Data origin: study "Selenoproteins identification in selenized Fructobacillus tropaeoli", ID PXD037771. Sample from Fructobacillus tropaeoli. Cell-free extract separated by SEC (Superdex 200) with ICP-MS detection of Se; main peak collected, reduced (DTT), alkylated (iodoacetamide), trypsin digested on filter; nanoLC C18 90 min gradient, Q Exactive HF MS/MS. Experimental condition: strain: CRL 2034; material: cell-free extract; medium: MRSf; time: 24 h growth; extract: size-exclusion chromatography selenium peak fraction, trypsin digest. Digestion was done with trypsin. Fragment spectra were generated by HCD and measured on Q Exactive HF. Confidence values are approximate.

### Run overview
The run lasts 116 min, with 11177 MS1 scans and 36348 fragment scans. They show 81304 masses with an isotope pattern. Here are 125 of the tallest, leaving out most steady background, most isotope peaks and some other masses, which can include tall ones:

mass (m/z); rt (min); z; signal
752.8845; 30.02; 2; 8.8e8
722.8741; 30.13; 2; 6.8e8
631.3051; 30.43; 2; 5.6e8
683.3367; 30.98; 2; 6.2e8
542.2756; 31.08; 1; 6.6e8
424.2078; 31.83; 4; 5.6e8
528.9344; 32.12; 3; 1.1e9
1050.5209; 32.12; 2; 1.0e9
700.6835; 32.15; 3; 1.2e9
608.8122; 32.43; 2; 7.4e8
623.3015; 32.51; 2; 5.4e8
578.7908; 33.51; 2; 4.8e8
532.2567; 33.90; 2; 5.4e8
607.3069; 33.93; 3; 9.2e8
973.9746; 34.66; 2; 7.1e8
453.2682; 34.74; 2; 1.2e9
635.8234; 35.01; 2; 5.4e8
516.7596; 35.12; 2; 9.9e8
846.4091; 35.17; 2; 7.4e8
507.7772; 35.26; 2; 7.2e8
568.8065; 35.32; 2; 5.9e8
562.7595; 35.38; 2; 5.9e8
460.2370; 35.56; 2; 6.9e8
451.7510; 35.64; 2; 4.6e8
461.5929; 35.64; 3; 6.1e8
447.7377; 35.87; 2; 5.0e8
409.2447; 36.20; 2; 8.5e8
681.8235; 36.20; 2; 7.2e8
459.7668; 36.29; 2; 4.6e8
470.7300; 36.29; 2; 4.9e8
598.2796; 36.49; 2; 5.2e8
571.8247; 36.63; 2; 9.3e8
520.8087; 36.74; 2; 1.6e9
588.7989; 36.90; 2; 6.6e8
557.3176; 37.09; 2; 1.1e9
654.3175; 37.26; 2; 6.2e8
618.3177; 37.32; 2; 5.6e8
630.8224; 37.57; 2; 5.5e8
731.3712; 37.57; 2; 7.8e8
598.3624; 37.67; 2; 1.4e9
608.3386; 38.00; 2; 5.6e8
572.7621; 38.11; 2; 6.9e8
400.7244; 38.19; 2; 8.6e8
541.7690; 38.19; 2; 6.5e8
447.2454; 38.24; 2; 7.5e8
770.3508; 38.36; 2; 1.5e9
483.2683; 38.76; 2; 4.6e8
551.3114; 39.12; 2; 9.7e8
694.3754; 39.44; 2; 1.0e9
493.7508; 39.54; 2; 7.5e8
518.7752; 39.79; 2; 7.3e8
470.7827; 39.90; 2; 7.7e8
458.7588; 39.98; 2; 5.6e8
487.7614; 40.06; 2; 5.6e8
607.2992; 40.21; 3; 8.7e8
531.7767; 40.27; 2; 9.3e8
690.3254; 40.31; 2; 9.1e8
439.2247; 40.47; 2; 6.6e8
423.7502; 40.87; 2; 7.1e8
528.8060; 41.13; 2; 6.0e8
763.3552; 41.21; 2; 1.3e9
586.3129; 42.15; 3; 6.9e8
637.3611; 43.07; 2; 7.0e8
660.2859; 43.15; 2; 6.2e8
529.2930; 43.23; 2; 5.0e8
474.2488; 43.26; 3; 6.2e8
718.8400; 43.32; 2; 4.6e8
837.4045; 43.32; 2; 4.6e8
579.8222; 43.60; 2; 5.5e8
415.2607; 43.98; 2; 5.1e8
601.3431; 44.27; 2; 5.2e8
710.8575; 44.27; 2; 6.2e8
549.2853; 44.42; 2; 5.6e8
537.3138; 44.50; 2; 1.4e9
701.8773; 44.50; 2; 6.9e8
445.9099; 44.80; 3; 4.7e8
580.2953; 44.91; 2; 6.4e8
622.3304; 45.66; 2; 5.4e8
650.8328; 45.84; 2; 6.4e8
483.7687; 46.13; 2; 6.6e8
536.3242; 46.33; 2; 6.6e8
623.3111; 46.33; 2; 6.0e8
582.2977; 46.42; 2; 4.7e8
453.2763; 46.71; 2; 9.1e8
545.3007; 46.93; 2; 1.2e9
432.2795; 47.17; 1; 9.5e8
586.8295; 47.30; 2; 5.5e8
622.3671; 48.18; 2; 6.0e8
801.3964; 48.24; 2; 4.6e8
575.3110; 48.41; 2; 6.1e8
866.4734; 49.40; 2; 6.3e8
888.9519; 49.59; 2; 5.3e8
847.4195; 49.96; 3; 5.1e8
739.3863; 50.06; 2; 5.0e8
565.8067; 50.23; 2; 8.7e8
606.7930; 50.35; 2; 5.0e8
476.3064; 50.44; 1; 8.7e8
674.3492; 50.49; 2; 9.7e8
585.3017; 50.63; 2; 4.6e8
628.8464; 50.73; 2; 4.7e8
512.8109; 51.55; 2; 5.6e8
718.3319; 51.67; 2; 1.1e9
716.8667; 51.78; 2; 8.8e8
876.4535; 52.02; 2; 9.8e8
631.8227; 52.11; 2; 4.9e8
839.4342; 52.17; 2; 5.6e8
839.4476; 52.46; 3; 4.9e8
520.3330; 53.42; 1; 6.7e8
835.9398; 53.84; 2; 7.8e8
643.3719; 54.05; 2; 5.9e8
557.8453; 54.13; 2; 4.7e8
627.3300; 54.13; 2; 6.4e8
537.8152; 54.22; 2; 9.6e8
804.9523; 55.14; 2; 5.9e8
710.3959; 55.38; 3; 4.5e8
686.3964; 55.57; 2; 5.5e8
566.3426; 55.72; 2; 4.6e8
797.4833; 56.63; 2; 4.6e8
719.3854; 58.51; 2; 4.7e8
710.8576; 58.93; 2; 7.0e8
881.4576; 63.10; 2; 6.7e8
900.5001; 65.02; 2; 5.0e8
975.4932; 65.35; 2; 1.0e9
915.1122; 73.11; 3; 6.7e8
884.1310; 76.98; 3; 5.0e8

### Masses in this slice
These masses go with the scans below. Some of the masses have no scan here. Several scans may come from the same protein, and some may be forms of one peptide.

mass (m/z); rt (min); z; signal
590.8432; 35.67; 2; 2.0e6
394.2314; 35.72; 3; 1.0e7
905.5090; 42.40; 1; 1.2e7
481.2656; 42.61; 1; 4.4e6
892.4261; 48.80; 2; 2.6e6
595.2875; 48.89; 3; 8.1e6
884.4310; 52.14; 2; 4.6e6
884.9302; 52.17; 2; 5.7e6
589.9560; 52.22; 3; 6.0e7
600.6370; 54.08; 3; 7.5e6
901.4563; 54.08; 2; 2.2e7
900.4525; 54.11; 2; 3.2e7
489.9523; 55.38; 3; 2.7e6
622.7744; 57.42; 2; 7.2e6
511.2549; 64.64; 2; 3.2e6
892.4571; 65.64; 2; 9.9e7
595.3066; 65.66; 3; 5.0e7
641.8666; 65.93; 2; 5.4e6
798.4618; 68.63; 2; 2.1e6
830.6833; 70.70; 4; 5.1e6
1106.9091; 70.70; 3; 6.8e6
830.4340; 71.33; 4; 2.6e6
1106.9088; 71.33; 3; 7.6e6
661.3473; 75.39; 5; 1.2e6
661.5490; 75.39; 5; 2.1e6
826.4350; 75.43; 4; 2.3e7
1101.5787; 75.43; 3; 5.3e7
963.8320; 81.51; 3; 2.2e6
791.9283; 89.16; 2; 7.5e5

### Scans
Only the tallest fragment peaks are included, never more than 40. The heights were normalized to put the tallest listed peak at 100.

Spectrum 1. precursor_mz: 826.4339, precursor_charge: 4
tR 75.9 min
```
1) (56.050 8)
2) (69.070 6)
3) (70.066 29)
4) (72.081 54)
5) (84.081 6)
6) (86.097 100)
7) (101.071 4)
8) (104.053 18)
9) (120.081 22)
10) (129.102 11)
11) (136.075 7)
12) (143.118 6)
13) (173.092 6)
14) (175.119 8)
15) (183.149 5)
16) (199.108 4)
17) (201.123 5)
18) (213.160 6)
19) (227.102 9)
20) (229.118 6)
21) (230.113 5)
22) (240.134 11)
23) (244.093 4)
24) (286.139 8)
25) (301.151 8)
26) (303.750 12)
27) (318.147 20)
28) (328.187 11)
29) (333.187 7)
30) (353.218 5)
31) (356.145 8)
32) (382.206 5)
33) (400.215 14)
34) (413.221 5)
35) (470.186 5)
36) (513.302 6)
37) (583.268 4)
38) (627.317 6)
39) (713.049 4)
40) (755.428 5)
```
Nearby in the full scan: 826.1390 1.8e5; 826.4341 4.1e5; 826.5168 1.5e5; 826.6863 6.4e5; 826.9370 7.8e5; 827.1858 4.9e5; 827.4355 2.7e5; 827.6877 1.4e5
Peaks accounted for: 175.119 y1 +R | 333.187 y3 +SA | 173.092 b2 +TA | 230.113 b3 +G | 301.151 b4 +A | 400.215 b5 +V | 513.302 b6 +I | 755.428 b8 +LE | 382.206 b5-H2O | 199.108 internal-EP-CO | 201.123 internal-DI-CO | 213.160 internal-VI | 227.102 internal-EP | 229.118 internal-DI | 244.093 internal-EN | 286.139 internal-AVD | 328.187 internal-VDI | 356.145 internal-PEE | 413.221 internal-PIMA | 470.186 internal-PEEN | 583.268 internal-PEENL | 627.317 internal-PIMAVD | 70.066 imm P | 72.081 imm V | 86.097 imm L/I | 104.053 imm M
Call: TAGAVILEPIMAVDIVVPEENLGDVMGHVSAR
Reliability: fairly high, 90%
From: Elongation factor G (fusA, A0A3F3HA15)

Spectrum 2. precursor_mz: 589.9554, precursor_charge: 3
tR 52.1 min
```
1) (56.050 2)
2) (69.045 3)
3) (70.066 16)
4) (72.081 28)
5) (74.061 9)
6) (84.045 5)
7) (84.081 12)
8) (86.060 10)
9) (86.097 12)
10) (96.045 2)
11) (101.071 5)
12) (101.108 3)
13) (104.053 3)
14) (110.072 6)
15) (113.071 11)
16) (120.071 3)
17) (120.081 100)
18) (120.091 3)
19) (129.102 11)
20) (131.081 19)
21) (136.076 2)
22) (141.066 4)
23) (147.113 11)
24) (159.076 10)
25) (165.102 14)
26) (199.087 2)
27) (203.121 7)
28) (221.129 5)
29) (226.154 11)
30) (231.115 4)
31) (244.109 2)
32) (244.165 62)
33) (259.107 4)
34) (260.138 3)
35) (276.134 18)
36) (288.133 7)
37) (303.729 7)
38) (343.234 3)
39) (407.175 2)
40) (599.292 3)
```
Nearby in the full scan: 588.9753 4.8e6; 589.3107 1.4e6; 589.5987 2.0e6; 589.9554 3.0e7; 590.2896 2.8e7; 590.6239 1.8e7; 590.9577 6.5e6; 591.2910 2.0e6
Peaks accounted for: 147.113 y1 +K | 74.061 y1++ | 244.165 y2 +P | 343.234 y3 +V | 159.076 b2 +GT | 129.102 y1-H2O | 226.154 y2-H2O | 141.066 b2-H2O | 288.133 b3-H2O | 131.081 a2 | 203.121 internal-MV-CO | 231.115 internal-MV | 276.134 internal-FQ | 407.175 internal-FQM | 70.066 imm P | 72.081 imm V | 84.045 imm Q-NH3 | 84.081 imm K-NH3 | 101.071 imm Q | 101.108 imm K | 104.053 imm M | 110.072 imm H | 120.081 imm F | 136.076 imm Y
Call: GTFQMVFDHYQAVPK
Reliability: fairly high, 90%
From: Elongation factor G (fusA, A0A3F3HA15)

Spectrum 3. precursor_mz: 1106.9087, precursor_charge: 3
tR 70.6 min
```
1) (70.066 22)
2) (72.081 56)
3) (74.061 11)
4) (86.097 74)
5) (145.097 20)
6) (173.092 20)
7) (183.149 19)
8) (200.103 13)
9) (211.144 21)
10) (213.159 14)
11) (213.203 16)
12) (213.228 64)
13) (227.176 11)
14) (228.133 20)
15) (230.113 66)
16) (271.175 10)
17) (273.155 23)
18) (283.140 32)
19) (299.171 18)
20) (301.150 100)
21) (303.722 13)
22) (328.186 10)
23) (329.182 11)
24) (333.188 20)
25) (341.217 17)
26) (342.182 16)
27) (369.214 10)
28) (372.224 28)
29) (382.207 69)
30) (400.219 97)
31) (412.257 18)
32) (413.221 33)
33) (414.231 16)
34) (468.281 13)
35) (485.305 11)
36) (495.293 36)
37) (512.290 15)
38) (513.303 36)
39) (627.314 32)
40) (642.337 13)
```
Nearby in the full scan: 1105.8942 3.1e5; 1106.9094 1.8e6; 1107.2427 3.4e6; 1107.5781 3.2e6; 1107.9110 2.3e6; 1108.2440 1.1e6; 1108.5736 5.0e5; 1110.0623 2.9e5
Peaks accounted for: 333.188 y3 +SAR | 173.092 b2 +TA | 230.113 b3 +G | 301.150 b4 +A | 400.219 b5 +V | 513.303 b6 +I | 283.140 b4-H2O | 382.207 b5-H2O | 495.293 b6-H2O | 74.061 a1 | 145.097 a2 | 273.155 a4 | 372.224 a5 | 485.305 a6 | 183.149 internal-PI-CO | 200.103 internal-AGA | 211.144 internal-PI | 213.159 internal-VI | 227.176 internal-IL | 228.133 internal-NL | 299.171 internal-AGAV | 328.186 internal-VDI | 341.217 internal-GAVI | 342.182 internal-PIM | 413.221 internal-PIMA | 512.290 internal-PIMAV | 627.314 internal-PIMAVD | 70.066 imm P | 72.081 imm V | 86.097 imm L/I
Call: TAGAVILEPIMAVDIVVPEENLGDVM[Oxidation]GHVSAR
Reliability: low, 45%
Could also be: TAGAVILEPIM[Oxidation]AVDIVVPEENLGDVMGHVSAR - very low, 15%
The doubt is over which residue is modified.
From: Elongation factor G (fusA, A0A3F3HA15), if the peptide is right

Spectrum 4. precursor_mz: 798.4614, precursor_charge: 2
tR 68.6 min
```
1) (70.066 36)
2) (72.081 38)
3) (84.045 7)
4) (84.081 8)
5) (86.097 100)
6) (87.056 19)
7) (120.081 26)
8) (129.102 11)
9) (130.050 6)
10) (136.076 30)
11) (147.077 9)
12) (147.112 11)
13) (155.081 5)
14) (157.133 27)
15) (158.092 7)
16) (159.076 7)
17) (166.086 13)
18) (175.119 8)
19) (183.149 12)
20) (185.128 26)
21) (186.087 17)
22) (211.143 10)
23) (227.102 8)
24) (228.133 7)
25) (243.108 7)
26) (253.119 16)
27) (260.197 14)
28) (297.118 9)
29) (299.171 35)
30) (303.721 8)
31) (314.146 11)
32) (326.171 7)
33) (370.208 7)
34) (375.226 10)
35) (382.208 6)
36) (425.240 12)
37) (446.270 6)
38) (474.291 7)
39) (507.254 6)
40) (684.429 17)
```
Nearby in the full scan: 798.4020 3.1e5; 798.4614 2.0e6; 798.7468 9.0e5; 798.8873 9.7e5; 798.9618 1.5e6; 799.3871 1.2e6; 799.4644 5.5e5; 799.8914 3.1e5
Peaks accounted for: 147.112 y1 +K | 260.197 y2 +L | 375.226 y3 +D | 474.291 y4 +V | 684.429 y6 +PL | 185.128 b2 +AL | 299.171 b3 +N | 370.208 b4 +A | 129.102 y1-H2O | 507.254 b6-NH3 | 157.133 a2 | 155.081 internal-GP | 158.092 internal-NA-CO | 183.149 internal-PL-CO | 186.087 internal-NA | 211.143 internal-PL | 228.133 internal-LN | 243.108 internal-NAG | 425.240 internal-PLVD | 70.066 imm P | 72.081 imm V | 84.081 imm K-NH3 | 86.097 imm L/I | 87.056 imm N | 120.081 imm F
Call: ALNAGPLAGFPLVDLK
Reliability: high, 99%
From: Elongation factor G (fusA, A0A3F3HA15)

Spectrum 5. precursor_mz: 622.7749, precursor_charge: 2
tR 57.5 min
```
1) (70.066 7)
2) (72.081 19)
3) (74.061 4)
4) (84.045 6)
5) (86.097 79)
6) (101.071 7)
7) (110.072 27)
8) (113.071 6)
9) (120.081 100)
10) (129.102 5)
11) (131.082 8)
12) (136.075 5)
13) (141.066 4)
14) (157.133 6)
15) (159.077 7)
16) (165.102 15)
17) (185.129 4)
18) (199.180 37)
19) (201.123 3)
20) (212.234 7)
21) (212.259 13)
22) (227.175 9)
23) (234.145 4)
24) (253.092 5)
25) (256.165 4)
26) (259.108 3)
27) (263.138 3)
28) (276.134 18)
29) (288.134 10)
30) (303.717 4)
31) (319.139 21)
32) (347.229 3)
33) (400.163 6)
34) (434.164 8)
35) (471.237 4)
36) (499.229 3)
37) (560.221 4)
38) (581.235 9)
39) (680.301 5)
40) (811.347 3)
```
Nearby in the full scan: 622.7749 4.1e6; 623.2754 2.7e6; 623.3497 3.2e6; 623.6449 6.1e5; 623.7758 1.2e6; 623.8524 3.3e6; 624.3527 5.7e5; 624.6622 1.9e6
Peaks accounted for: 319.139 y2 +HY | 434.164 y3 +D | 581.235 y4 +F | 680.301 y5 +V | 811.347 y6 +M | 159.077 b2 +GT | 141.066 b2-H2O | 288.134 b3-H2O | 131.082 a2 | 253.092 internal-DH | 276.134 internal-FQ | 400.163 internal-FDH | 499.229 internal-VFDH | 72.081 imm V | 74.061 imm T | 84.045 imm Q-NH3 | 101.071 imm Q | 110.072 imm H | 120.081 imm F | 136.075 imm Y
Call: GTFQMVFDHY
Reliability: high, 99%
From: Elongation factor G (fusA, A0A3F3HA15)

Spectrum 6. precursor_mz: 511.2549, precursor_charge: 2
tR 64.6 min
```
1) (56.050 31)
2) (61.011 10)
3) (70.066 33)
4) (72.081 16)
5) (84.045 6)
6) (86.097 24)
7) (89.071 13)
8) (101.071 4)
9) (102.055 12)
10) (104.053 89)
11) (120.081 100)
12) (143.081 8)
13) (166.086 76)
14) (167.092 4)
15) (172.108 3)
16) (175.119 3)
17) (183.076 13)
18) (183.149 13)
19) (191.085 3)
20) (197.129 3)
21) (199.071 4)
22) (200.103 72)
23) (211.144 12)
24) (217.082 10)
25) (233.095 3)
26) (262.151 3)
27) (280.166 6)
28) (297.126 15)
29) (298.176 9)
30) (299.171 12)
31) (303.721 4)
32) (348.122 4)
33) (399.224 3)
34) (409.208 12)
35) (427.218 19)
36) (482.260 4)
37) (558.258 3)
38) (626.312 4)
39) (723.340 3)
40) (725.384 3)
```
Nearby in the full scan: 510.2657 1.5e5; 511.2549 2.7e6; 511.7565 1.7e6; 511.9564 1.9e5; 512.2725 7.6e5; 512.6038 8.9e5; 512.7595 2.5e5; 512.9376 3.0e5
Peaks accounted for: 166.086 y1 +F | 297.126 y2 +M | 723.340 y6 | 200.103 b2 +AQ | 299.171 b3 +V | 725.384 b7 | 183.076 b2-NH3 | 172.108 a2 | 183.149 internal-PL-CO | 197.129 internal-VP | 199.071 internal-SE-H2O | 211.144 internal-PL | 217.082 internal-SE | 280.166 internal-PLS-H2O | 298.176 internal-PLS | 348.122 internal-SEM | 427.218 internal-PLSE | 558.258 internal-PLSEM | 70.066 imm P | 72.081 imm V | 84.045 imm E-H2O | 86.097 imm L/I | 101.071 imm Q | 102.055 imm E | 104.053 imm M | 120.081 imm F
Call: AQVPLSEMF
Reliability: fairly high, 95%
From: Elongation factor G (fusA, A0A3F3HA15)

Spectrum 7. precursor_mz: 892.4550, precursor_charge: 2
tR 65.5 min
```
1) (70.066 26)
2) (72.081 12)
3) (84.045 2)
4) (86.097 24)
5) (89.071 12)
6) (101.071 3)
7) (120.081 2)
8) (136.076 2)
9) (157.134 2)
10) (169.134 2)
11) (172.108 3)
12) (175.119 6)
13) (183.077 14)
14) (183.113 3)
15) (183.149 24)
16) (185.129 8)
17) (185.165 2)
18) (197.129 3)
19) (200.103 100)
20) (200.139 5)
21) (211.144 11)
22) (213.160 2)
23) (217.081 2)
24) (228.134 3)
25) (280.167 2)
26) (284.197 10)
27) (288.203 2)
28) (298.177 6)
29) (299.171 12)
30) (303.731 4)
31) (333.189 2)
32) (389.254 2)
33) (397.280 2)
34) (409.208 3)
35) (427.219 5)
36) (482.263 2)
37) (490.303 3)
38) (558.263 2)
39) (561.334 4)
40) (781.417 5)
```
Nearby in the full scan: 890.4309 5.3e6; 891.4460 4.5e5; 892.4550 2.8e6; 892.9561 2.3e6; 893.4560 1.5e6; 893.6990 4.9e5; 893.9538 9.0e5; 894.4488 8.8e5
Peaks accounted for: 175.119 y1 +R | 288.203 y2 +L | 389.254 y3 +T | 490.303 y4 +T | 561.334 y5 +A | 781.417 y7 +GY | 200.103 b2 +AQ | 299.171 b3 +V | 183.077 b2-NH3 | 172.108 a2 | 169.134 internal-VP-CO | 183.149 internal-PL-CO | 197.129 internal-VP | 200.139 internal-QV-CO | 211.144 internal-PL | 217.081 internal-SE | 228.134 internal-QV | 280.167 internal-PLS-H2O | 298.177 internal-PLS | 427.219 internal-PLSE | 558.263 internal-PLSEM | 70.066 imm P | 72.081 imm V | 84.045 imm E-H2O | 86.097 imm L/I | 101.071 imm Q | 120.081 imm F | 136.076 imm Y
Call: AQVPLSEMFGYATTLR
Reliability: high, 99%
From: Elongation factor G (fusA, A0A3F3HA15)

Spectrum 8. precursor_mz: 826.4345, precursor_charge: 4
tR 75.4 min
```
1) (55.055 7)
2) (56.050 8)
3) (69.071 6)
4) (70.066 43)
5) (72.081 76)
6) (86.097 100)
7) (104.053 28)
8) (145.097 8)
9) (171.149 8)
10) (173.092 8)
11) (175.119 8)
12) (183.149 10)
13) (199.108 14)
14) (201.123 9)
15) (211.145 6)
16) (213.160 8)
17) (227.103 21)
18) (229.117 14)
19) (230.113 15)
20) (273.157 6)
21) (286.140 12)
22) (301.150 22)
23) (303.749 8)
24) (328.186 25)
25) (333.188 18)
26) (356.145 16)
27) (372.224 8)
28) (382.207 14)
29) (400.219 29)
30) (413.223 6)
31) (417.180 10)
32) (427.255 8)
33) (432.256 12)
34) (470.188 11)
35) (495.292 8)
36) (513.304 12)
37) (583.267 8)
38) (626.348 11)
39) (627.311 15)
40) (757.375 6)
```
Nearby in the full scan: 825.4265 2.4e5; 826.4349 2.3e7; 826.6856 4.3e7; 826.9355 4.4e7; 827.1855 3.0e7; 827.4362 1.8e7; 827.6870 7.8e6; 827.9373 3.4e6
The same precursor as scan 1 and at about the same time. Recurring here: scan 1's b2, b3, b4, b5, b6, y1 and y3.
Peaks accounted for: 175.119 y1 +R | 333.188 y3 +SA | 432.256 y4 +V | 757.375 y7 +MGH | 173.092 b2 +TA | 230.113 b3 +G | 301.150 b4 +A | 400.219 b5 +V | 513.304 b6 +I | 382.207 b5-H2O | 495.292 b6-H2O | 145.097 a2 | 273.157 a4 | 372.224 a5 | 183.149 internal-PI-CO | 199.108 internal-EP-CO | 201.123 internal-DI-CO | 211.145 internal-PI | 213.160 internal-VI | 227.103 internal-EP | 229.117 internal-DI | 286.140 internal-AVD | 328.186 internal-VDI | 356.145 internal-PEE | 413.223 internal-PIMA | 417.180 internal-MAVD | 427.255 internal-VDIV | 470.188 internal-PEEN | 70.066 imm P | 72.081 imm V | 86.097 imm L/I | 104.053 imm M
Call: TAGAVILEPIMAVDIVVPEENLGDVMGHVSAR
Reliability: fairly high, 90%
From: Elongation factor G (fusA, A0A3F3HA15)

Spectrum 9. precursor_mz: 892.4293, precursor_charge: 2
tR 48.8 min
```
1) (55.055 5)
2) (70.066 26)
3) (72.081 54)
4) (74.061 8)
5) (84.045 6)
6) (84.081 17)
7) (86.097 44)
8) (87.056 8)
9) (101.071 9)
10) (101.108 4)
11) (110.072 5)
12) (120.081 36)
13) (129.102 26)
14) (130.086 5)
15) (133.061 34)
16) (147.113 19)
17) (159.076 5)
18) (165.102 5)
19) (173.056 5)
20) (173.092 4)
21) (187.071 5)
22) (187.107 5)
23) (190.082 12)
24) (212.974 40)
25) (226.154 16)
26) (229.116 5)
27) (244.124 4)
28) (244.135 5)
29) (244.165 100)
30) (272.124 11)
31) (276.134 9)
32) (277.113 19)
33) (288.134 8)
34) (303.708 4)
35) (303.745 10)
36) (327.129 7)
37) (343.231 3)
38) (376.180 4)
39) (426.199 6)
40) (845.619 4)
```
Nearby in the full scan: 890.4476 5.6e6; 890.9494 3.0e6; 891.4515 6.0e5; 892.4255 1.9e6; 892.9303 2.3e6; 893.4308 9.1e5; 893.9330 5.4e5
Compared with scan 2, the neutral mass is about 16.00 Da heavier. The peaks in common include scan 2's b2, y1, y2 and y3.
Peaks accounted for: 147.113 y1 +K | 244.165 y2 +P | 343.231 y3 +V | 159.076 b2 +GT | 129.102 y1-H2O | 130.086 y1-NH3 | 226.154 y2-H2O | 288.134 b3-H2O | 276.134 internal-FQ | 70.066 imm P | 72.081 imm V | 74.061 imm T | 84.045 imm Q-NH3 | 84.081 imm K-NH3 | 101.071 imm Q | 101.108 imm K | 110.072 imm H | 120.081 imm F
Call: GTFQM[Oxidation]VFDHYQAVPK
Reliability: fairly high, 90%
From: Elongation factor G (fusA, A0A3F3HA15)

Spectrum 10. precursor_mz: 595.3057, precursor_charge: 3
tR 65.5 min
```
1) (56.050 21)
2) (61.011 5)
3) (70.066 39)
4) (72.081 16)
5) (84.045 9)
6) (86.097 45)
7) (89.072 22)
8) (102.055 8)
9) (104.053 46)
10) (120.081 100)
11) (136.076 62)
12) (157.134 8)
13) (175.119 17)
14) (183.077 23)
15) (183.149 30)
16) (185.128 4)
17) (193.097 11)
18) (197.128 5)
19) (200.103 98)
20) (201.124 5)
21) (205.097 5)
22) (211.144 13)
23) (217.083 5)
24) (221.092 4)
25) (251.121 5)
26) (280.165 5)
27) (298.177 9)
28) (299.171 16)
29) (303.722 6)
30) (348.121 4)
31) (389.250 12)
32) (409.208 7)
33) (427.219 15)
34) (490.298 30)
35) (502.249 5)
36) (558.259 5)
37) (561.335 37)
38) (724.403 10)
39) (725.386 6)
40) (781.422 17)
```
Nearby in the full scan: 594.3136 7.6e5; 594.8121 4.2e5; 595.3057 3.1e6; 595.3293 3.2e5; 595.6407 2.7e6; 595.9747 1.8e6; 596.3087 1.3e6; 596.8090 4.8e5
The same neutral mass as scan 7, at another charge and at about the same time. The peaks in common include scan 7's b2, b3, y1, y3, y4, y5 and y7.
Peaks accounted for: 175.119 y1 +R | 389.250 y3 +TL | 490.298 y4 +T | 561.335 y5 +A | 724.403 y6 +Y | 781.422 y7 +G | 200.103 b2 +AQ | 299.171 b3 +V | 725.386 b7 | 183.077 b2-NH3 | 183.149 internal-PL-CO | 193.097 internal-GY-CO | 197.128 internal-VP | 201.124 internal-LS | 205.097 internal-FG | 211.144 internal-PL | 217.083 internal-SE | 221.092 internal-GY | 280.165 internal-PLS-H2O | 298.177 internal-PLS | 348.121 internal-SEM | 427.219 internal-PLSE | 558.259 internal-PLSEM | 70.066 imm P | 72.081 imm V | 84.045 imm E-H2O | 86.097 imm L/I | 102.055 imm E | 104.053 imm M | 120.081 imm F | 136.076 imm Y
Call: AQVPLSEMFGYATTLR
Reliability: high, 99%
From: Elongation factor G (fusA, A0A3F3HA15)

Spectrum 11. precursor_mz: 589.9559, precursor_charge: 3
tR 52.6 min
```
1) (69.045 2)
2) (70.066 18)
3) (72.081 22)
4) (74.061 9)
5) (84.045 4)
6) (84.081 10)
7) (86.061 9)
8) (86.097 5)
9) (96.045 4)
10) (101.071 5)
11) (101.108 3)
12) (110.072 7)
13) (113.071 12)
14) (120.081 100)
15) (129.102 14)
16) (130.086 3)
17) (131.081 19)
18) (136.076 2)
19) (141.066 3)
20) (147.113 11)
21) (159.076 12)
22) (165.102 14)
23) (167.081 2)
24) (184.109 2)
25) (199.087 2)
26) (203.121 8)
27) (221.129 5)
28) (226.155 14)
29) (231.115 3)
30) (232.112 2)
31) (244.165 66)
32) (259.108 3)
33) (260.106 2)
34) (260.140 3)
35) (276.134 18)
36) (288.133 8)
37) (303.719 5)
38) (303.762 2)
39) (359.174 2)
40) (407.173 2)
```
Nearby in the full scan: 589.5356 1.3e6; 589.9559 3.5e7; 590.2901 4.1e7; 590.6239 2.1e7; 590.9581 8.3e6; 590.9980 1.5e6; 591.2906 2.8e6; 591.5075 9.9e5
Same precursor as scan 2 and at about the same time. Recurring here: scan 2's b2, y1, y1++ and y2.
Peaks accounted for: 147.113 y1 +K | 74.061 y1++ | 244.165 y2 +P | 159.076 b2 +GT | 129.102 y1-H2O | 130.086 y1-NH3 | 226.155 y2-H2O | 141.066 b2-H2O | 288.133 b3-H2O | 131.081 a2 | 203.121 internal-MV-CO | 231.115 internal-MV | 232.112 internal-QM-CO | 260.106 internal-QM | 276.134 internal-FQ | 359.174 internal-QMV | 407.173 internal-FQM | 70.066 imm P | 72.081 imm V | 84.045 imm Q-NH3 | 84.081 imm K-NH3 | 101.071 imm Q | 101.108 imm K | 110.072 imm H | 120.081 imm F | 136.076 imm Y
Call: GTFQMVFDHYQAVPK
Reliability: low, 60%
From: Elongation factor G (fusA, A0A3F3HA15), if the peptide is right

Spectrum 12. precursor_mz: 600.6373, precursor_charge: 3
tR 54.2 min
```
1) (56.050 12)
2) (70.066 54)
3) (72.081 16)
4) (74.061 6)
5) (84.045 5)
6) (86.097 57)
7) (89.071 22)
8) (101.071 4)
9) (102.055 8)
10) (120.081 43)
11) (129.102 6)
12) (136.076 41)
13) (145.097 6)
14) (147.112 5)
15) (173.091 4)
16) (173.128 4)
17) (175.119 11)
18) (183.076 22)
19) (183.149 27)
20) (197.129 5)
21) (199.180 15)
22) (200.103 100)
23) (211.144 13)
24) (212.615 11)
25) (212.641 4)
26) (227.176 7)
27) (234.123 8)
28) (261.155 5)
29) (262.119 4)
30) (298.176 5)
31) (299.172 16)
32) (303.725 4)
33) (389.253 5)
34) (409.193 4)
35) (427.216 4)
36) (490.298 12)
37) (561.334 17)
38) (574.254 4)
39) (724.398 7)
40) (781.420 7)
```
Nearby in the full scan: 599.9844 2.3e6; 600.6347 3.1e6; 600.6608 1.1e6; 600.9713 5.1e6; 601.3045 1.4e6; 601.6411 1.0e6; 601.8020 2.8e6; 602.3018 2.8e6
Compared with scan 7, the neutral mass is about 15.99 Da heavier. Shared peaks include that scan's b2, b3, y1, y3, y4, y5 and y7.
Peaks accounted for: 175.119 y1 +R | 389.253 y3 +TL | 490.298 y4 +T | 561.334 y5 +A | 724.398 y6 +Y | 781.420 y7 +G | 200.103 b2 +AQ | 299.172 b3 +V | 183.076 b2-NH3 | 145.097 internal-AT-CO | 173.091 internal-AT | 183.149 internal-PL-CO | 197.129 internal-VP | 211.144 internal-PL | 298.176 internal-PLS | 427.216 internal-PLSE | 574.254 internal-PLSEM[Oxidation] | 70.066 imm P | 72.081 imm V | 74.061 imm T | 84.045 imm E-H2O | 86.097 imm L/I | 101.071 imm Q | 102.055 imm E | 120.081 imm F | 136.076 imm Y
Call: AQVPLSEM[Oxidation]FGYATTLR
Reliability: high, 99%
From: Elongation factor G (fusA, A0A3F3HA15)

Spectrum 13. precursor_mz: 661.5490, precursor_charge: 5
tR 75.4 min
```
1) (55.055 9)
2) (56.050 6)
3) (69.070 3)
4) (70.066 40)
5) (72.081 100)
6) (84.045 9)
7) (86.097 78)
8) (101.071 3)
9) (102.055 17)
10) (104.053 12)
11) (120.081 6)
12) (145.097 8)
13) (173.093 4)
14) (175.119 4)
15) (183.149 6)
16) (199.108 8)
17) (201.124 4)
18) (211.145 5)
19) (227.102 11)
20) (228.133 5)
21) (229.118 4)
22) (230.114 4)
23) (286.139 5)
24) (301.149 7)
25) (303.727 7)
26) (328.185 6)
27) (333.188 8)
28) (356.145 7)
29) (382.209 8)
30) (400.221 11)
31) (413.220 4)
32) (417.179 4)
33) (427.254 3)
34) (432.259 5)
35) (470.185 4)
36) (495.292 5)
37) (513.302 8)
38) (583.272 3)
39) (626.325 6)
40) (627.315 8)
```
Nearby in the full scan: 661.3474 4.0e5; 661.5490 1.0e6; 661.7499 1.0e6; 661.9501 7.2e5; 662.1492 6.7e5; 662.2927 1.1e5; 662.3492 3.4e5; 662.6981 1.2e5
Peaks accounted for: 175.119 y1 +R | 333.188 y3 +SA | 432.259 y4 +V | 626.325 y6 +GH | 173.093 b2 +TA | 230.114 b3 +G | 301.149 b4 +A | 400.221 b5 +V | 513.302 b6 +I | 382.209 b5-H2O | 495.292 b6-H2O | 145.097 a2 | 183.149 internal-PI-CO | 199.108 internal-EP-CO | 201.124 internal-DI-CO | 211.145 internal-PI | 227.102 internal-EP | 228.133 internal-NL | 229.118 internal-DI | 286.139 internal-AVD | 328.185 internal-VDI | 356.145 internal-PEE | 413.220 internal-PIMA | 417.179 internal-MAVD | 427.254 internal-VDIV | 583.272 internal-PEENL | 627.315 internal-PIMAVD | 70.066 imm P | 72.081 imm V | 84.045 imm E-H2O | 86.097 imm L/I | 102.055 imm E | 104.053 imm M
Call: TAGAVILEPIMAVDIVVPEENLGDVMGHVSAR as its M+1 isotope
Reliability: fairly high, 90%
From: Elongation factor G (fusA, A0A3F3HA15)

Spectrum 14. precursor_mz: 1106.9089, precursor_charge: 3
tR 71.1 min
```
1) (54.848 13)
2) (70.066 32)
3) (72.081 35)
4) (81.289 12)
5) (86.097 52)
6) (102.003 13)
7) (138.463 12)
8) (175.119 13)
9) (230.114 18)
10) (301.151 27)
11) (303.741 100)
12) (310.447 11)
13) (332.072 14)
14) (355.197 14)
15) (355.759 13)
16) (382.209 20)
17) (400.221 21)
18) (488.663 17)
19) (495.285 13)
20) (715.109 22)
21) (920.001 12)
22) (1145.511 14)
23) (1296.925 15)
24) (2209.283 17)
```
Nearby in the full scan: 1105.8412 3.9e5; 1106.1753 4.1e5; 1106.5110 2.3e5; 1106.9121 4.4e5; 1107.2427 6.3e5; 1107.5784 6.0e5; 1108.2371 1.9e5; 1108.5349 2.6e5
Peaks accounted for: 175.119 y1 +R | 230.114 b3 +TAG | 301.151 b4 +A | 400.221 b5 +V | 382.209 b5-H2O | 495.285 b6-H2O | 70.066 imm P | 72.081 imm V | 86.097 imm L/I
Call: TAGAVILEPIMAVDIVVPEENLGDVM[Oxidation]GHVSAR
Reliability: low, 40%
Could also be: TAGAVILEPIM[Oxidation]AVDIVVPEENLGDVMGHVSAR - very low, 20%
The doubt is over which residue is modified.
From: Elongation factor G (fusA, A0A3F3HA15), if the peptide is right

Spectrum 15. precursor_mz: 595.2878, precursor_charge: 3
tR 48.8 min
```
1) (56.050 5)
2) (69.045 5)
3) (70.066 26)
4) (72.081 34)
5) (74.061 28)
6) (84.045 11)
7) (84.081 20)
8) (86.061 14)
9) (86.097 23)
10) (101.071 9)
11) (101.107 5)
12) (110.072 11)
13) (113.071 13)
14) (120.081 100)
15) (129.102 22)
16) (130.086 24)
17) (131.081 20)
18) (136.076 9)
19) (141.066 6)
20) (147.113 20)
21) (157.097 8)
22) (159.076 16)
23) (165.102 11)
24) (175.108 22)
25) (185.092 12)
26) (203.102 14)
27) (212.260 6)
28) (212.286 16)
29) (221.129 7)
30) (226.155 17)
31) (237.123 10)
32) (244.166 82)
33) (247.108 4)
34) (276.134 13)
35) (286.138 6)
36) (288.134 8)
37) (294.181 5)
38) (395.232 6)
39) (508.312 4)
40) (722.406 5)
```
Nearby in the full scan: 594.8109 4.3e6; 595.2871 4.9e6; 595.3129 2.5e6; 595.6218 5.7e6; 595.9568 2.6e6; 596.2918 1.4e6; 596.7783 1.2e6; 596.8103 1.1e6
Same neutral mass as scan 9, at another charge and at about the same time. Shared peaks include that scan's b2, y1 and y2.
Peaks accounted for: 147.113 y1 +K | 74.061 y1++ | 244.166 y2 +P | 159.076 b2 +GT | 129.102 y1-H2O | 130.086 y1-NH3 | 226.155 y2-H2O | 141.066 b2-H2O | 288.134 b3-H2O | 131.081 a2 | 276.134 internal-FQ | 70.066 imm P | 72.081 imm V | 84.045 imm Q-NH3 | 84.081 imm K-NH3 | 101.071 imm Q | 101.107 imm K | 110.072 imm H | 120.081 imm F | 136.076 imm Y
Call: GTFQM[Oxidation]VFDHYQAVPK
Reliability: low, 60%
From: Elongation factor G (fusA, A0A3F3HA15), if the peptide is right

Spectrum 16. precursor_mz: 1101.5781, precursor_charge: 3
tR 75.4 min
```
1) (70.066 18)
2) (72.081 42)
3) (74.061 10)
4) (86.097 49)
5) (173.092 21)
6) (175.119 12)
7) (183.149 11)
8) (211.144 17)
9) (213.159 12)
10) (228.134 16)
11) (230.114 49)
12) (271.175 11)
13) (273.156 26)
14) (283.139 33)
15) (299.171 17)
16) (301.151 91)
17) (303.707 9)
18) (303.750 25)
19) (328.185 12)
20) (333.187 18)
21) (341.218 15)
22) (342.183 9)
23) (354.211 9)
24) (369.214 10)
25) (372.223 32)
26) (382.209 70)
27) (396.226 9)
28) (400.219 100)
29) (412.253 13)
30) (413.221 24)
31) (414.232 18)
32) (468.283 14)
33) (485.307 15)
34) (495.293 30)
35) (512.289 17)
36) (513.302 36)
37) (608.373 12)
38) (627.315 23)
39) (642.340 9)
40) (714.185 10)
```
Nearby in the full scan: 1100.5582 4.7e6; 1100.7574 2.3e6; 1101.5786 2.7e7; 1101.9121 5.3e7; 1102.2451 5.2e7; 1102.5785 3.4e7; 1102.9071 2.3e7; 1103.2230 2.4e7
Same neutral mass as scan 8, at another charge and at about the same time. Recurring here: scan 8's b2, b3, b4, b5, b6, y1 and y3.
Peaks accounted for: 175.119 y1 +R | 333.187 y3 +SA | 173.092 b2 +TA | 230.114 b3 +G | 301.151 b4 +A | 400.219 b5 +V | 513.302 b6 +I | 283.139 b4-H2O | 382.209 b5-H2O | 495.293 b6-H2O | 608.373 b7-H2O | 74.061 a1 | 273.156 a4 | 372.223 a5 | 485.307 a6 | 183.149 internal-PI-CO | 211.144 internal-PI | 213.159 internal-VI | 228.134 internal-NL | 299.171 internal-AGAV | 328.185 internal-VDI | 341.218 internal-GAVI | 342.183 internal-PIM | 413.221 internal-PIMA | 512.289 internal-PIMAV | 627.315 internal-PIMAVD | 70.066 imm P | 72.081 imm V | 86.097 imm L/I
Call: TAGAVILEPIMAVDIVVPEENLGDVMGHVSAR
Reliability: low, 60%
From: Elongation factor G (fusA, A0A3F3HA15), if the peptide is right

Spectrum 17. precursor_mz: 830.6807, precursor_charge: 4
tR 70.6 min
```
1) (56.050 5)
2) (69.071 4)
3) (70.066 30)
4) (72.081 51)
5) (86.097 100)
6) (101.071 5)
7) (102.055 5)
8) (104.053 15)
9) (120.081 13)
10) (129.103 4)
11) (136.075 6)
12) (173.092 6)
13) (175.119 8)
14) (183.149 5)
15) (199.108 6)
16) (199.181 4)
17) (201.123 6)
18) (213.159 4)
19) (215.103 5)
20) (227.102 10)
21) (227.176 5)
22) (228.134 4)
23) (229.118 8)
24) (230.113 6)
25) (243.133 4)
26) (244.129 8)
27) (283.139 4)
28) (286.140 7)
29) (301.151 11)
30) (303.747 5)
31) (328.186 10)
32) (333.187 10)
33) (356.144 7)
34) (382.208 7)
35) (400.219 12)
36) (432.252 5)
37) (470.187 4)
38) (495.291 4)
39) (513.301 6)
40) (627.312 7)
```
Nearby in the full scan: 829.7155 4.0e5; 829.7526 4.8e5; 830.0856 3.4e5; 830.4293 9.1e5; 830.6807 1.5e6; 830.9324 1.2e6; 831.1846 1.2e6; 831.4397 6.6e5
Peaks accounted for: 175.119 y1 +R | 333.187 y3 +SA | 432.252 y4 +V | 173.092 b2 +TA | 230.113 b3 +G | 301.151 b4 +A | 400.219 b5 +V | 513.301 b6 +I | 627.312 y12-H2O++ | 283.139 b4-H2O | 382.208 b5-H2O | 495.291 b6-H2O | 199.108 internal-EP-CO | 199.181 internal-IL-CO | 201.123 internal-DI-CO | 213.159 internal-VI | 215.103 internal-VD | 227.102 internal-EP | 227.176 internal-IL | 228.134 internal-NL | 229.118 internal-DI | 243.133 internal-LE | 286.140 internal-AVD | 328.186 internal-VDI | 356.144 internal-PEE | 470.187 internal-PEEN | 70.066 imm P | 72.081 imm V | 86.097 imm L/I | 102.055 imm E | 104.053 imm M
Call: TAGAVILEPIMAVDIVVPEENLGDVM[Oxidation]GHVSAR as its M+1 isotope
Reliability: low, 45%
Could also be: TAGAVILEPIMAVDIVVPEEN[Deamidated]LGDVM[Oxidation]GHVSAR - very low, 30%; TAGAVILEPIM[Oxidation]AVDIVVPEENLGDVMGHVSAR as its M+1 isotope - very low, 15%
From: Elongation factor G (fusA, A0A3F3HA15)

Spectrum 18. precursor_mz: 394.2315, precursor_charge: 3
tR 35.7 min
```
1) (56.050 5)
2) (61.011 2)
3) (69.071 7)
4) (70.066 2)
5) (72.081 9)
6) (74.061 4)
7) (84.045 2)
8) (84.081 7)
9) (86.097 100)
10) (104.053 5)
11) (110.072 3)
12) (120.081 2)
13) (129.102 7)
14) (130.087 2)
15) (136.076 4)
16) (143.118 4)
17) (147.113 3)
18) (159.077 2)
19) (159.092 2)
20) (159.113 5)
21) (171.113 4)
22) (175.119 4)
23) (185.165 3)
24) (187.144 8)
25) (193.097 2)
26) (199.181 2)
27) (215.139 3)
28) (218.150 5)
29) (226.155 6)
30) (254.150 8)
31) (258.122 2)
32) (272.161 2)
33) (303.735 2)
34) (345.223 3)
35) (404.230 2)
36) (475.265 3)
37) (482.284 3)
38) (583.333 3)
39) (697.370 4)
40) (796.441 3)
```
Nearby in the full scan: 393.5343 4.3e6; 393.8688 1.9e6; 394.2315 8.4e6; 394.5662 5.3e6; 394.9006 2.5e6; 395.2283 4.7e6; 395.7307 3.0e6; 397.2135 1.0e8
Peaks accounted for: 175.119 y1 +R | 345.223 y3 +GI | 482.284 y4 +H | 583.333 y5 +T | 697.370 y6 +N | 796.441 y7 +V | 171.113 b2 +IG | 272.161 b3 +T | 254.150 b3-H2O | 143.118 a2 | 159.077 internal-GT | 187.144 internal-TI-CO | 215.139 internal-TI | 72.081 imm V | 74.061 imm T | 86.097 imm L/I | 110.072 imm H
Call: IGTIVNTHGIR
Reliability: high, 99%
From: Ribosome maturation factor RimM (rimM, A0A3F3H6E1)

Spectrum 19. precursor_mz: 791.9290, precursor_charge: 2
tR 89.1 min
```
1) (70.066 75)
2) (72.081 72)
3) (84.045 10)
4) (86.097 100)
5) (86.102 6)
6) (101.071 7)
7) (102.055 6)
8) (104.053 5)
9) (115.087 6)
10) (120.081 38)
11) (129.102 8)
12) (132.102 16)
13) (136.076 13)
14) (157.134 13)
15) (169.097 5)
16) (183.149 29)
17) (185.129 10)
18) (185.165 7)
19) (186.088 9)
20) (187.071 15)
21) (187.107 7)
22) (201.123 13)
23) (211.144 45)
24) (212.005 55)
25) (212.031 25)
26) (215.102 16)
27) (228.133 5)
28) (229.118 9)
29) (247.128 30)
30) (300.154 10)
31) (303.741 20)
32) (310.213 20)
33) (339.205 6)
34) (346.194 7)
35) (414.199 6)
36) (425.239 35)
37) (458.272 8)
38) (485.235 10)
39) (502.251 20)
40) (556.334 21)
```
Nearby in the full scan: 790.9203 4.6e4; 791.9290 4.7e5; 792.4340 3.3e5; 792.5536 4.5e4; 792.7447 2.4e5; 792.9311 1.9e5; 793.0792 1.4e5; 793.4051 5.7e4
Peaks accounted for: 132.102 y1 +L | 247.128 y2 +D | 346.194 y3 +V | 556.334 y5 +PL | 187.071 b2 +DA | 300.154 b3 +L | 414.199 b4 +N | 485.235 b5 +A | 229.118 y2-H2O | 157.134 internal-AL-CO | 183.149 internal-PL-CO | 185.129 internal-AL | 186.088 internal-NA | 187.107 internal-VD-CO | 211.144 internal-PL | 215.102 internal-VD | 228.133 internal-LN | 310.213 internal-PLV | 425.239 internal-PLVD | 70.066 imm P | 72.081 imm V | 86.097 imm L/I | 120.081 imm F
Call: DALNAGPLAGFPLVDL
Reliability: high, 99%
From: Elongation factor G (fusA, A0A3F3HA15)

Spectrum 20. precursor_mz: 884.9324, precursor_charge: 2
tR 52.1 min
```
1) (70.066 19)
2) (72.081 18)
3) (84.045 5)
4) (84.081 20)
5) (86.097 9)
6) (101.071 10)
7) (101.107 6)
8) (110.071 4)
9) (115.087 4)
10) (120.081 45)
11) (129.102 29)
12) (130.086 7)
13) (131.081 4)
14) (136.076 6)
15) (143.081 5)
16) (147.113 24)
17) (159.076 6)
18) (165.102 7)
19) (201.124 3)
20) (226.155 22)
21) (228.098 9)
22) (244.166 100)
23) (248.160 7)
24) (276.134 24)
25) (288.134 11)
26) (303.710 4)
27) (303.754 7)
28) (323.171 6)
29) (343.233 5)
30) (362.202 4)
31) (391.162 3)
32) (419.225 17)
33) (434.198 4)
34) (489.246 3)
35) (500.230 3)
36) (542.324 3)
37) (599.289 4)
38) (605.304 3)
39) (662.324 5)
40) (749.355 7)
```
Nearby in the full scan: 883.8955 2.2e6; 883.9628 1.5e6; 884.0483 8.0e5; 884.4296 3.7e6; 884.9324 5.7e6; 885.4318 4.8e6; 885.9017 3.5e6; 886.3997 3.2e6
Peaks accounted for: 147.113 y1 +K | 244.166 y2 +P | 343.233 y3 +V | 542.324 y5 +QA | 159.076 b2 +GT | 434.198 b4 +FQ | 129.102 y1-H2O | 130.086 y1-NH3 | 226.155 y2-H2O | 288.134 b3-H2O | 131.081 a2 | 276.134 internal-FQ | 70.066 imm P | 72.081 imm V | 84.045 imm Q-NH3 | 84.081 imm K-NH3 | 101.071 imm Q | 101.107 imm K | 110.071 imm H | 120.081 imm F | 136.076 imm Y
Call: GTFQMVFDHYQAVPK as its M+1 isotope
Reliability: medium, 75%
From: Elongation factor G (fusA, A0A3F3HA15), if the peptide is right

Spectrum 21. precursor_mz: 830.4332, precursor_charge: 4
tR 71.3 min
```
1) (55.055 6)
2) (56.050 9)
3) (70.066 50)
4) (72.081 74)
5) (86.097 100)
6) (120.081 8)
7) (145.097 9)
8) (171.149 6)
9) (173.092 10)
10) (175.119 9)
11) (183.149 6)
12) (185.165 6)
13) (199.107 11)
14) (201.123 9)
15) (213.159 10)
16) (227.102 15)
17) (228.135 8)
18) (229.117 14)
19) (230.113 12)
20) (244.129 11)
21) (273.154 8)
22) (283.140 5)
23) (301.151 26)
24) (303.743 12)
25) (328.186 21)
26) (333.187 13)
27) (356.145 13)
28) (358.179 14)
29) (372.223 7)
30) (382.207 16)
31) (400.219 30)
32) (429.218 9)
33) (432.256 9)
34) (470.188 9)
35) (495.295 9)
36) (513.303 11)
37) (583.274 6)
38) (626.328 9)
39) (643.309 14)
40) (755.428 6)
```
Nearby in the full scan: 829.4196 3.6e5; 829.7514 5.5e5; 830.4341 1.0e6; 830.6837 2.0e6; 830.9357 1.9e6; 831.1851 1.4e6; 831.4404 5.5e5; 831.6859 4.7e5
Relative to scan 8, this peptide measures about 15.99 Da heavier. The peaks in common include scan 8's b2, b3, b4, b5, b6, y1, y3 and y4.
Peaks accounted for: 175.119 y1 +R | 333.187 y3 +SA | 432.256 y4 +V | 173.092 b2 +TA | 230.113 b3 +G | 301.151 b4 +A | 400.219 b5 +V | 513.303 b6 +I | 755.428 b8 +LE | 283.140 b4-H2O | 382.207 b5-H2O | 495.295 b6-H2O | 145.097 a2 | 273.154 a4 | 372.223 a5 | 185.165 internal-VI-CO | 199.107 internal-EP-CO | 201.123 internal-DI-CO | 213.159 internal-VI | 227.102 internal-EP | 228.135 internal-NL | 229.117 internal-DI | 328.186 internal-VDI | 356.145 internal-PEE | 470.188 internal-PEEN | 583.274 internal-PEENL | 70.066 imm P | 72.081 imm V | 86.097 imm L/I
Call: TAGAVILEPIMAVDIVVPEENLGDVM[Oxidation]GHVSAR
Reliability: medium, 65%
Could also be: TAGAVILEPIM[Oxidation]AVDIVVPEENLGDVMGHVSAR - very low, 25%
The doubt is over which residue is modified.
From: Elongation factor G (fusA, A0A3F3HA15)

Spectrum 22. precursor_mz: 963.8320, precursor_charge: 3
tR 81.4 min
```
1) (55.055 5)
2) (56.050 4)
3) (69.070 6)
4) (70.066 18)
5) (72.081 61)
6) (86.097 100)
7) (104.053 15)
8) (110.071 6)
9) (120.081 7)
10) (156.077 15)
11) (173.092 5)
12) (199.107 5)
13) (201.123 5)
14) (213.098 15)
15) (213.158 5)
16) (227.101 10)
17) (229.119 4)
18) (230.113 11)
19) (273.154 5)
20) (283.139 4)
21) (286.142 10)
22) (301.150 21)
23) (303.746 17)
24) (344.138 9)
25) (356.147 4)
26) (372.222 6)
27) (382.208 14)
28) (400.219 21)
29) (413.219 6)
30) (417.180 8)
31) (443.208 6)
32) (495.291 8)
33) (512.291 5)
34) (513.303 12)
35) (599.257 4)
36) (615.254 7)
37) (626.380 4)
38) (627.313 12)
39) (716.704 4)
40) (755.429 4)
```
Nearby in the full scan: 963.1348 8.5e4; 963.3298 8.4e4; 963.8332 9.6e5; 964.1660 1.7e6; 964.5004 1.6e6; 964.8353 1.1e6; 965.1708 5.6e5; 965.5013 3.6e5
Against scan 1, the neutral mass is about 413.23 Da lighter. The peaks in common include that scan's b2, b3, b4, b5, b6 and b8.
Peaks accounted for: 156.077 y1 +H | 213.098 y2 +G | 344.138 y3 +M | 443.208 y4 +V | 615.254 y6 +GD | 599.257 y11++ | 173.092 b2 +TA | 230.113 b3 +G | 301.150 b4 +A | 400.219 b5 +V | 513.303 b6 +I | 755.429 b8 +LE | 283.139 b4-H2O | 382.208 b5-H2O | 495.291 b6-H2O | 273.154 a4 | 372.222 a5 | 199.107 internal-EP-CO | 201.123 internal-DI-CO | 213.158 internal-VI | 227.101 internal-EP | 229.119 internal-DI | 286.142 internal-AVD | 356.147 internal-PEE | 413.219 internal-PIMA | 417.180 internal-MAVD | 512.291 internal-PIMAV | 627.313 internal-PIMAVD | 70.066 imm P | 72.081 imm V | 86.097 imm L/I | 104.053 imm M | 110.071 imm H
Call: TAGAVILEPIMAVDIVVPEENLGDVMGH
Reliability: fairly high, 90%
From: Elongation factor G (fusA, A0A3F3HA15)

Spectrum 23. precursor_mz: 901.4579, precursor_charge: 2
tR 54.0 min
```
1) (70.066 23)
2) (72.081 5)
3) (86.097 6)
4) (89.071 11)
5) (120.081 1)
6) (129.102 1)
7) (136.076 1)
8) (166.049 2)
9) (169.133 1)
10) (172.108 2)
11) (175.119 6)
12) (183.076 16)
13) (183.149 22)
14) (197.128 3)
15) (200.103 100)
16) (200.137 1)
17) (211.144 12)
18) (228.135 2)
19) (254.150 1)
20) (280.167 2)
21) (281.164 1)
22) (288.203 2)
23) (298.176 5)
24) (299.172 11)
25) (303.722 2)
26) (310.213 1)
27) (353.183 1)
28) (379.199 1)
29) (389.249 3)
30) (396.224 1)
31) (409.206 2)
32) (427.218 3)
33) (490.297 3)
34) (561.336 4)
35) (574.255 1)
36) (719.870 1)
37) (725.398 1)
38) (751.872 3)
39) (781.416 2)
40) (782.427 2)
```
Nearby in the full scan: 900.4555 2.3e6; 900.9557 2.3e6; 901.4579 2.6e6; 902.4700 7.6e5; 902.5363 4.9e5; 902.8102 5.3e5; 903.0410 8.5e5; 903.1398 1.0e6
Peaks accounted for: 175.119 y1 +R | 288.203 y2 +L | 389.249 y3 +T | 490.297 y4 +T | 561.336 y5 +A | 781.416 y7 +GY | 200.103 b2 +AQ | 299.172 b3 +V | 396.224 b4 +P | 183.076 b2-NH3 | 281.164 b3-H2O | 379.199 b4-NH3 | 172.108 a2 | 169.133 internal-VP-CO | 183.149 internal-PL-CO | 197.128 internal-VP | 200.137 internal-QV-CO | 211.144 internal-PL | 228.135 internal-QV | 280.167 internal-PLS-H2O | 298.176 internal-PLS | 310.213 internal-VPL | 427.218 internal-PLSE | 574.255 internal-PLSEM[Oxidation] | 70.066 imm P | 72.081 imm V | 86.097 imm L/I | 120.081 imm F | 136.076 imm Y
Call: AQVPLSEM[Oxidation]FGYATTLR as its M+2 isotope
Reliability: high, 99%
From: Elongation factor G (fusA, A0A3F3HA15)

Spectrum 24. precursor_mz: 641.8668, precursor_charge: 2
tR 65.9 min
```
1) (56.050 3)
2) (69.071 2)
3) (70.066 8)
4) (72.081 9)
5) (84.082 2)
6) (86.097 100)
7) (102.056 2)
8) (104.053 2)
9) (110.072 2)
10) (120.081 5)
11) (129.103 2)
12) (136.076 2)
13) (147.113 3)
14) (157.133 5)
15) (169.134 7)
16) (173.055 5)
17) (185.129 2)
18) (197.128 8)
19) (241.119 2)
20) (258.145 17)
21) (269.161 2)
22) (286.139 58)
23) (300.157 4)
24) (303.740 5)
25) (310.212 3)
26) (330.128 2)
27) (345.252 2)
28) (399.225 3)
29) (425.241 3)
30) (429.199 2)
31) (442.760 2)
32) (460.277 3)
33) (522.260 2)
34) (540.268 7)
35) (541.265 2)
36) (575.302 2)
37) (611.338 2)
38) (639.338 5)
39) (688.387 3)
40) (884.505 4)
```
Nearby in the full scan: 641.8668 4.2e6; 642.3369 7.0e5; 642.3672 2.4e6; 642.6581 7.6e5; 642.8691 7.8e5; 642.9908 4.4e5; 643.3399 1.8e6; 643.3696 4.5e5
Peaks accounted for: 147.113 y1 +K | 345.252 y3 +VV | 460.277 y4 +D | 575.302 y5 +D | 688.387 y6 +I | 884.505 y8 +PV | 442.760 y8++ | 173.055 b2 +DG | 286.139 b3 +L | 399.225 b4 +I | 129.103 y1-H2O | 258.145 a3 | 169.134 internal-PV-CO | 197.128 internal-PV | 310.212 internal-IPV | 330.128 internal-DDV | 425.241 internal-PVID | 429.199 internal-DDVV | 540.268 internal-PVIDD | 639.338 internal-PVIDDV | 70.066 imm P | 72.081 imm V | 84.082 imm K-NH3 | 86.097 imm L/I
Call: DGLIPVIDDVVK
Reliability: high, 99%
From: Ribosome maturation factor RimM (rimM, A0A3F3H6E1)

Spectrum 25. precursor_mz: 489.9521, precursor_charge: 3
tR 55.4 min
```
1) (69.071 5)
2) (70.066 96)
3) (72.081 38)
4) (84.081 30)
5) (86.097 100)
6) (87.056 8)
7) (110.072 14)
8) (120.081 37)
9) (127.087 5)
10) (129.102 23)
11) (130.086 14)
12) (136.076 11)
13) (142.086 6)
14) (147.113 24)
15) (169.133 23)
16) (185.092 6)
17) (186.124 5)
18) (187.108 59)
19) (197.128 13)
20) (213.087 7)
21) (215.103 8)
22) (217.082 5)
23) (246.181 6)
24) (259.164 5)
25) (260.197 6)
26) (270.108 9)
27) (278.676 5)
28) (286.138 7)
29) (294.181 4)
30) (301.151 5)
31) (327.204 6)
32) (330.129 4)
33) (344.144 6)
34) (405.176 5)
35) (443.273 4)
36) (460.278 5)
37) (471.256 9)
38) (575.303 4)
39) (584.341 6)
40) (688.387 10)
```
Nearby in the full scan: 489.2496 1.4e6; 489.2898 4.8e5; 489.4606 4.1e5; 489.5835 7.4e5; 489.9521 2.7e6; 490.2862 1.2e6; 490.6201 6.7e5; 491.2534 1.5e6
Relative to scan 24, the neutral mass is about 185.12 Da heavier. Shared peaks include scan 24's y1, y4, y5 and y6. Shifted by that mass: that scan's b3 to 471.256 (b5 here), b4 to 584.341 (b6 here).
Peaks accounted for: 147.113 y1 +K | 246.181 y2 +V | 460.278 y4 +DV | 575.303 y5 +D | 688.387 y6 +I | 186.124 b2 +GK | 301.151 b3 +D | 471.256 b5 +GL | 584.341 b6 +I | 129.102 y1-H2O | 130.086 y1-NH3 | 169.133 internal-PV-CO | 187.108 internal-DV-CO | 197.128 internal-PV | 215.103 internal-DV | 286.138 internal-DGL | 330.129 internal-DDV | 344.144 internal-IDD | 70.066 imm P | 72.081 imm V | 84.081 imm K-NH3 | 86.097 imm L/I
Call: GKDGLIPVIDDVVK
Reliability: high, 99%
From: Ribosome maturation factor RimM (rimM, A0A3F3H6E1)

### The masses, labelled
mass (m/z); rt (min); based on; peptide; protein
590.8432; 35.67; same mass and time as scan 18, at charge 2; IGTIVNTHGIR; rimM
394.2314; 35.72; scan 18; IGTIVNTHGIR; rimM
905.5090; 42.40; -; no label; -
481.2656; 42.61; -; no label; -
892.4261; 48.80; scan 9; GTFQM[Oxidation]VFDHYQAVPK; fusA
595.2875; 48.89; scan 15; GTFQM[Oxidation]VFDHYQAVPK (uncertain); fusA, if the peptide is right
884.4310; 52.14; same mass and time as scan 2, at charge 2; GTFQMVFDHYQAVPK; fusA
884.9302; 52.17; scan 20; GTFQMVFDHYQAVPK as its M+1 isotope (uncertain); fusA, if the peptide is right
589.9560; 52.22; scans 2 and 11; GTFQMVFDHYQAVPK; fusA
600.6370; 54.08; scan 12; AQVPLSEM[Oxidation]FGYATTLR; fusA
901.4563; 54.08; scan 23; AQVPLSEM[Oxidation]FGYATTLR as its M+2 isotope; fusA
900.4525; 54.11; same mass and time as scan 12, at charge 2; AQVPLSEM[Oxidation]FGYATTLR; fusA
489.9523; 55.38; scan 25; GKDGLIPVIDDVVK; rimM
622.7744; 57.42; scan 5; GTFQMVFDHY; fusA
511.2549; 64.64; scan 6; AQVPLSEMF; fusA
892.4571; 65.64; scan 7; AQVPLSEMFGYATTLR; fusA
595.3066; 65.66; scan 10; AQVPLSEMFGYATTLR; fusA
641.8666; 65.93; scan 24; DGLIPVIDDVVK; rimM
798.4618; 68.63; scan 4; ALNAGPLAGFPLVDLK; fusA
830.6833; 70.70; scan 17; TAGAVILEPIMAVDIVVPEENLGDVM[Oxidation]GHVSAR as its M+1 isotope (modification uncertain); fusA
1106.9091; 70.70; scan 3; TAGAVILEPIMAVDIVVPEENLGDVM[Oxidation]GHVSAR (only a guess); fusA, if the peptide is right
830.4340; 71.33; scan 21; TAGAVILEPIMAVDIVVPEENLGDVM[Oxidation]GHVSAR (site uncertain); fusA
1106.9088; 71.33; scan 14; TAGAVILEPIMAVDIVVPEENLGDVM[Oxidation]GHVSAR (only a guess); fusA, if the peptide is right
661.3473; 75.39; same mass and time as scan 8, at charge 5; TAGAVILEPIMAVDIVVPEENLGDVMGHVSAR; fusA
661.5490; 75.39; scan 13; TAGAVILEPIMAVDIVVPEENLGDVMGHVSAR as its M+1 isotope; fusA
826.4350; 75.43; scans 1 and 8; TAGAVILEPIMAVDIVVPEENLGDVMGHVSAR; fusA
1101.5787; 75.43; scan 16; TAGAVILEPIMAVDIVVPEENLGDVMGHVSAR (uncertain); fusA, if the peptide is right
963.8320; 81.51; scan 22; TAGAVILEPIMAVDIVVPEENLGDVMGH; fusA
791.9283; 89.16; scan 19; DALNAGPLAGFPLVDL; fusA

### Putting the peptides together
- Scans 1, 2, 4, 5, 6, 7, 8, 9, 10, 12, 13, 17, 19, 21, 22 and 23: 8 peptides of Elongation factor G (fusA, A0A3F3HA15). These scans cover residues 556-572, 604-635, 653-668 and 675-689 of its 703 residues. Scans 3, 11, 14, 15, 16 and 20 may belong here too.
- Scans 18, 24 and 25: 3 peptides of Ribosome maturation factor RimM (rimM, A0A3F3H6E1). These scans cover residues 9-19 and 140-153 of its 175 residues.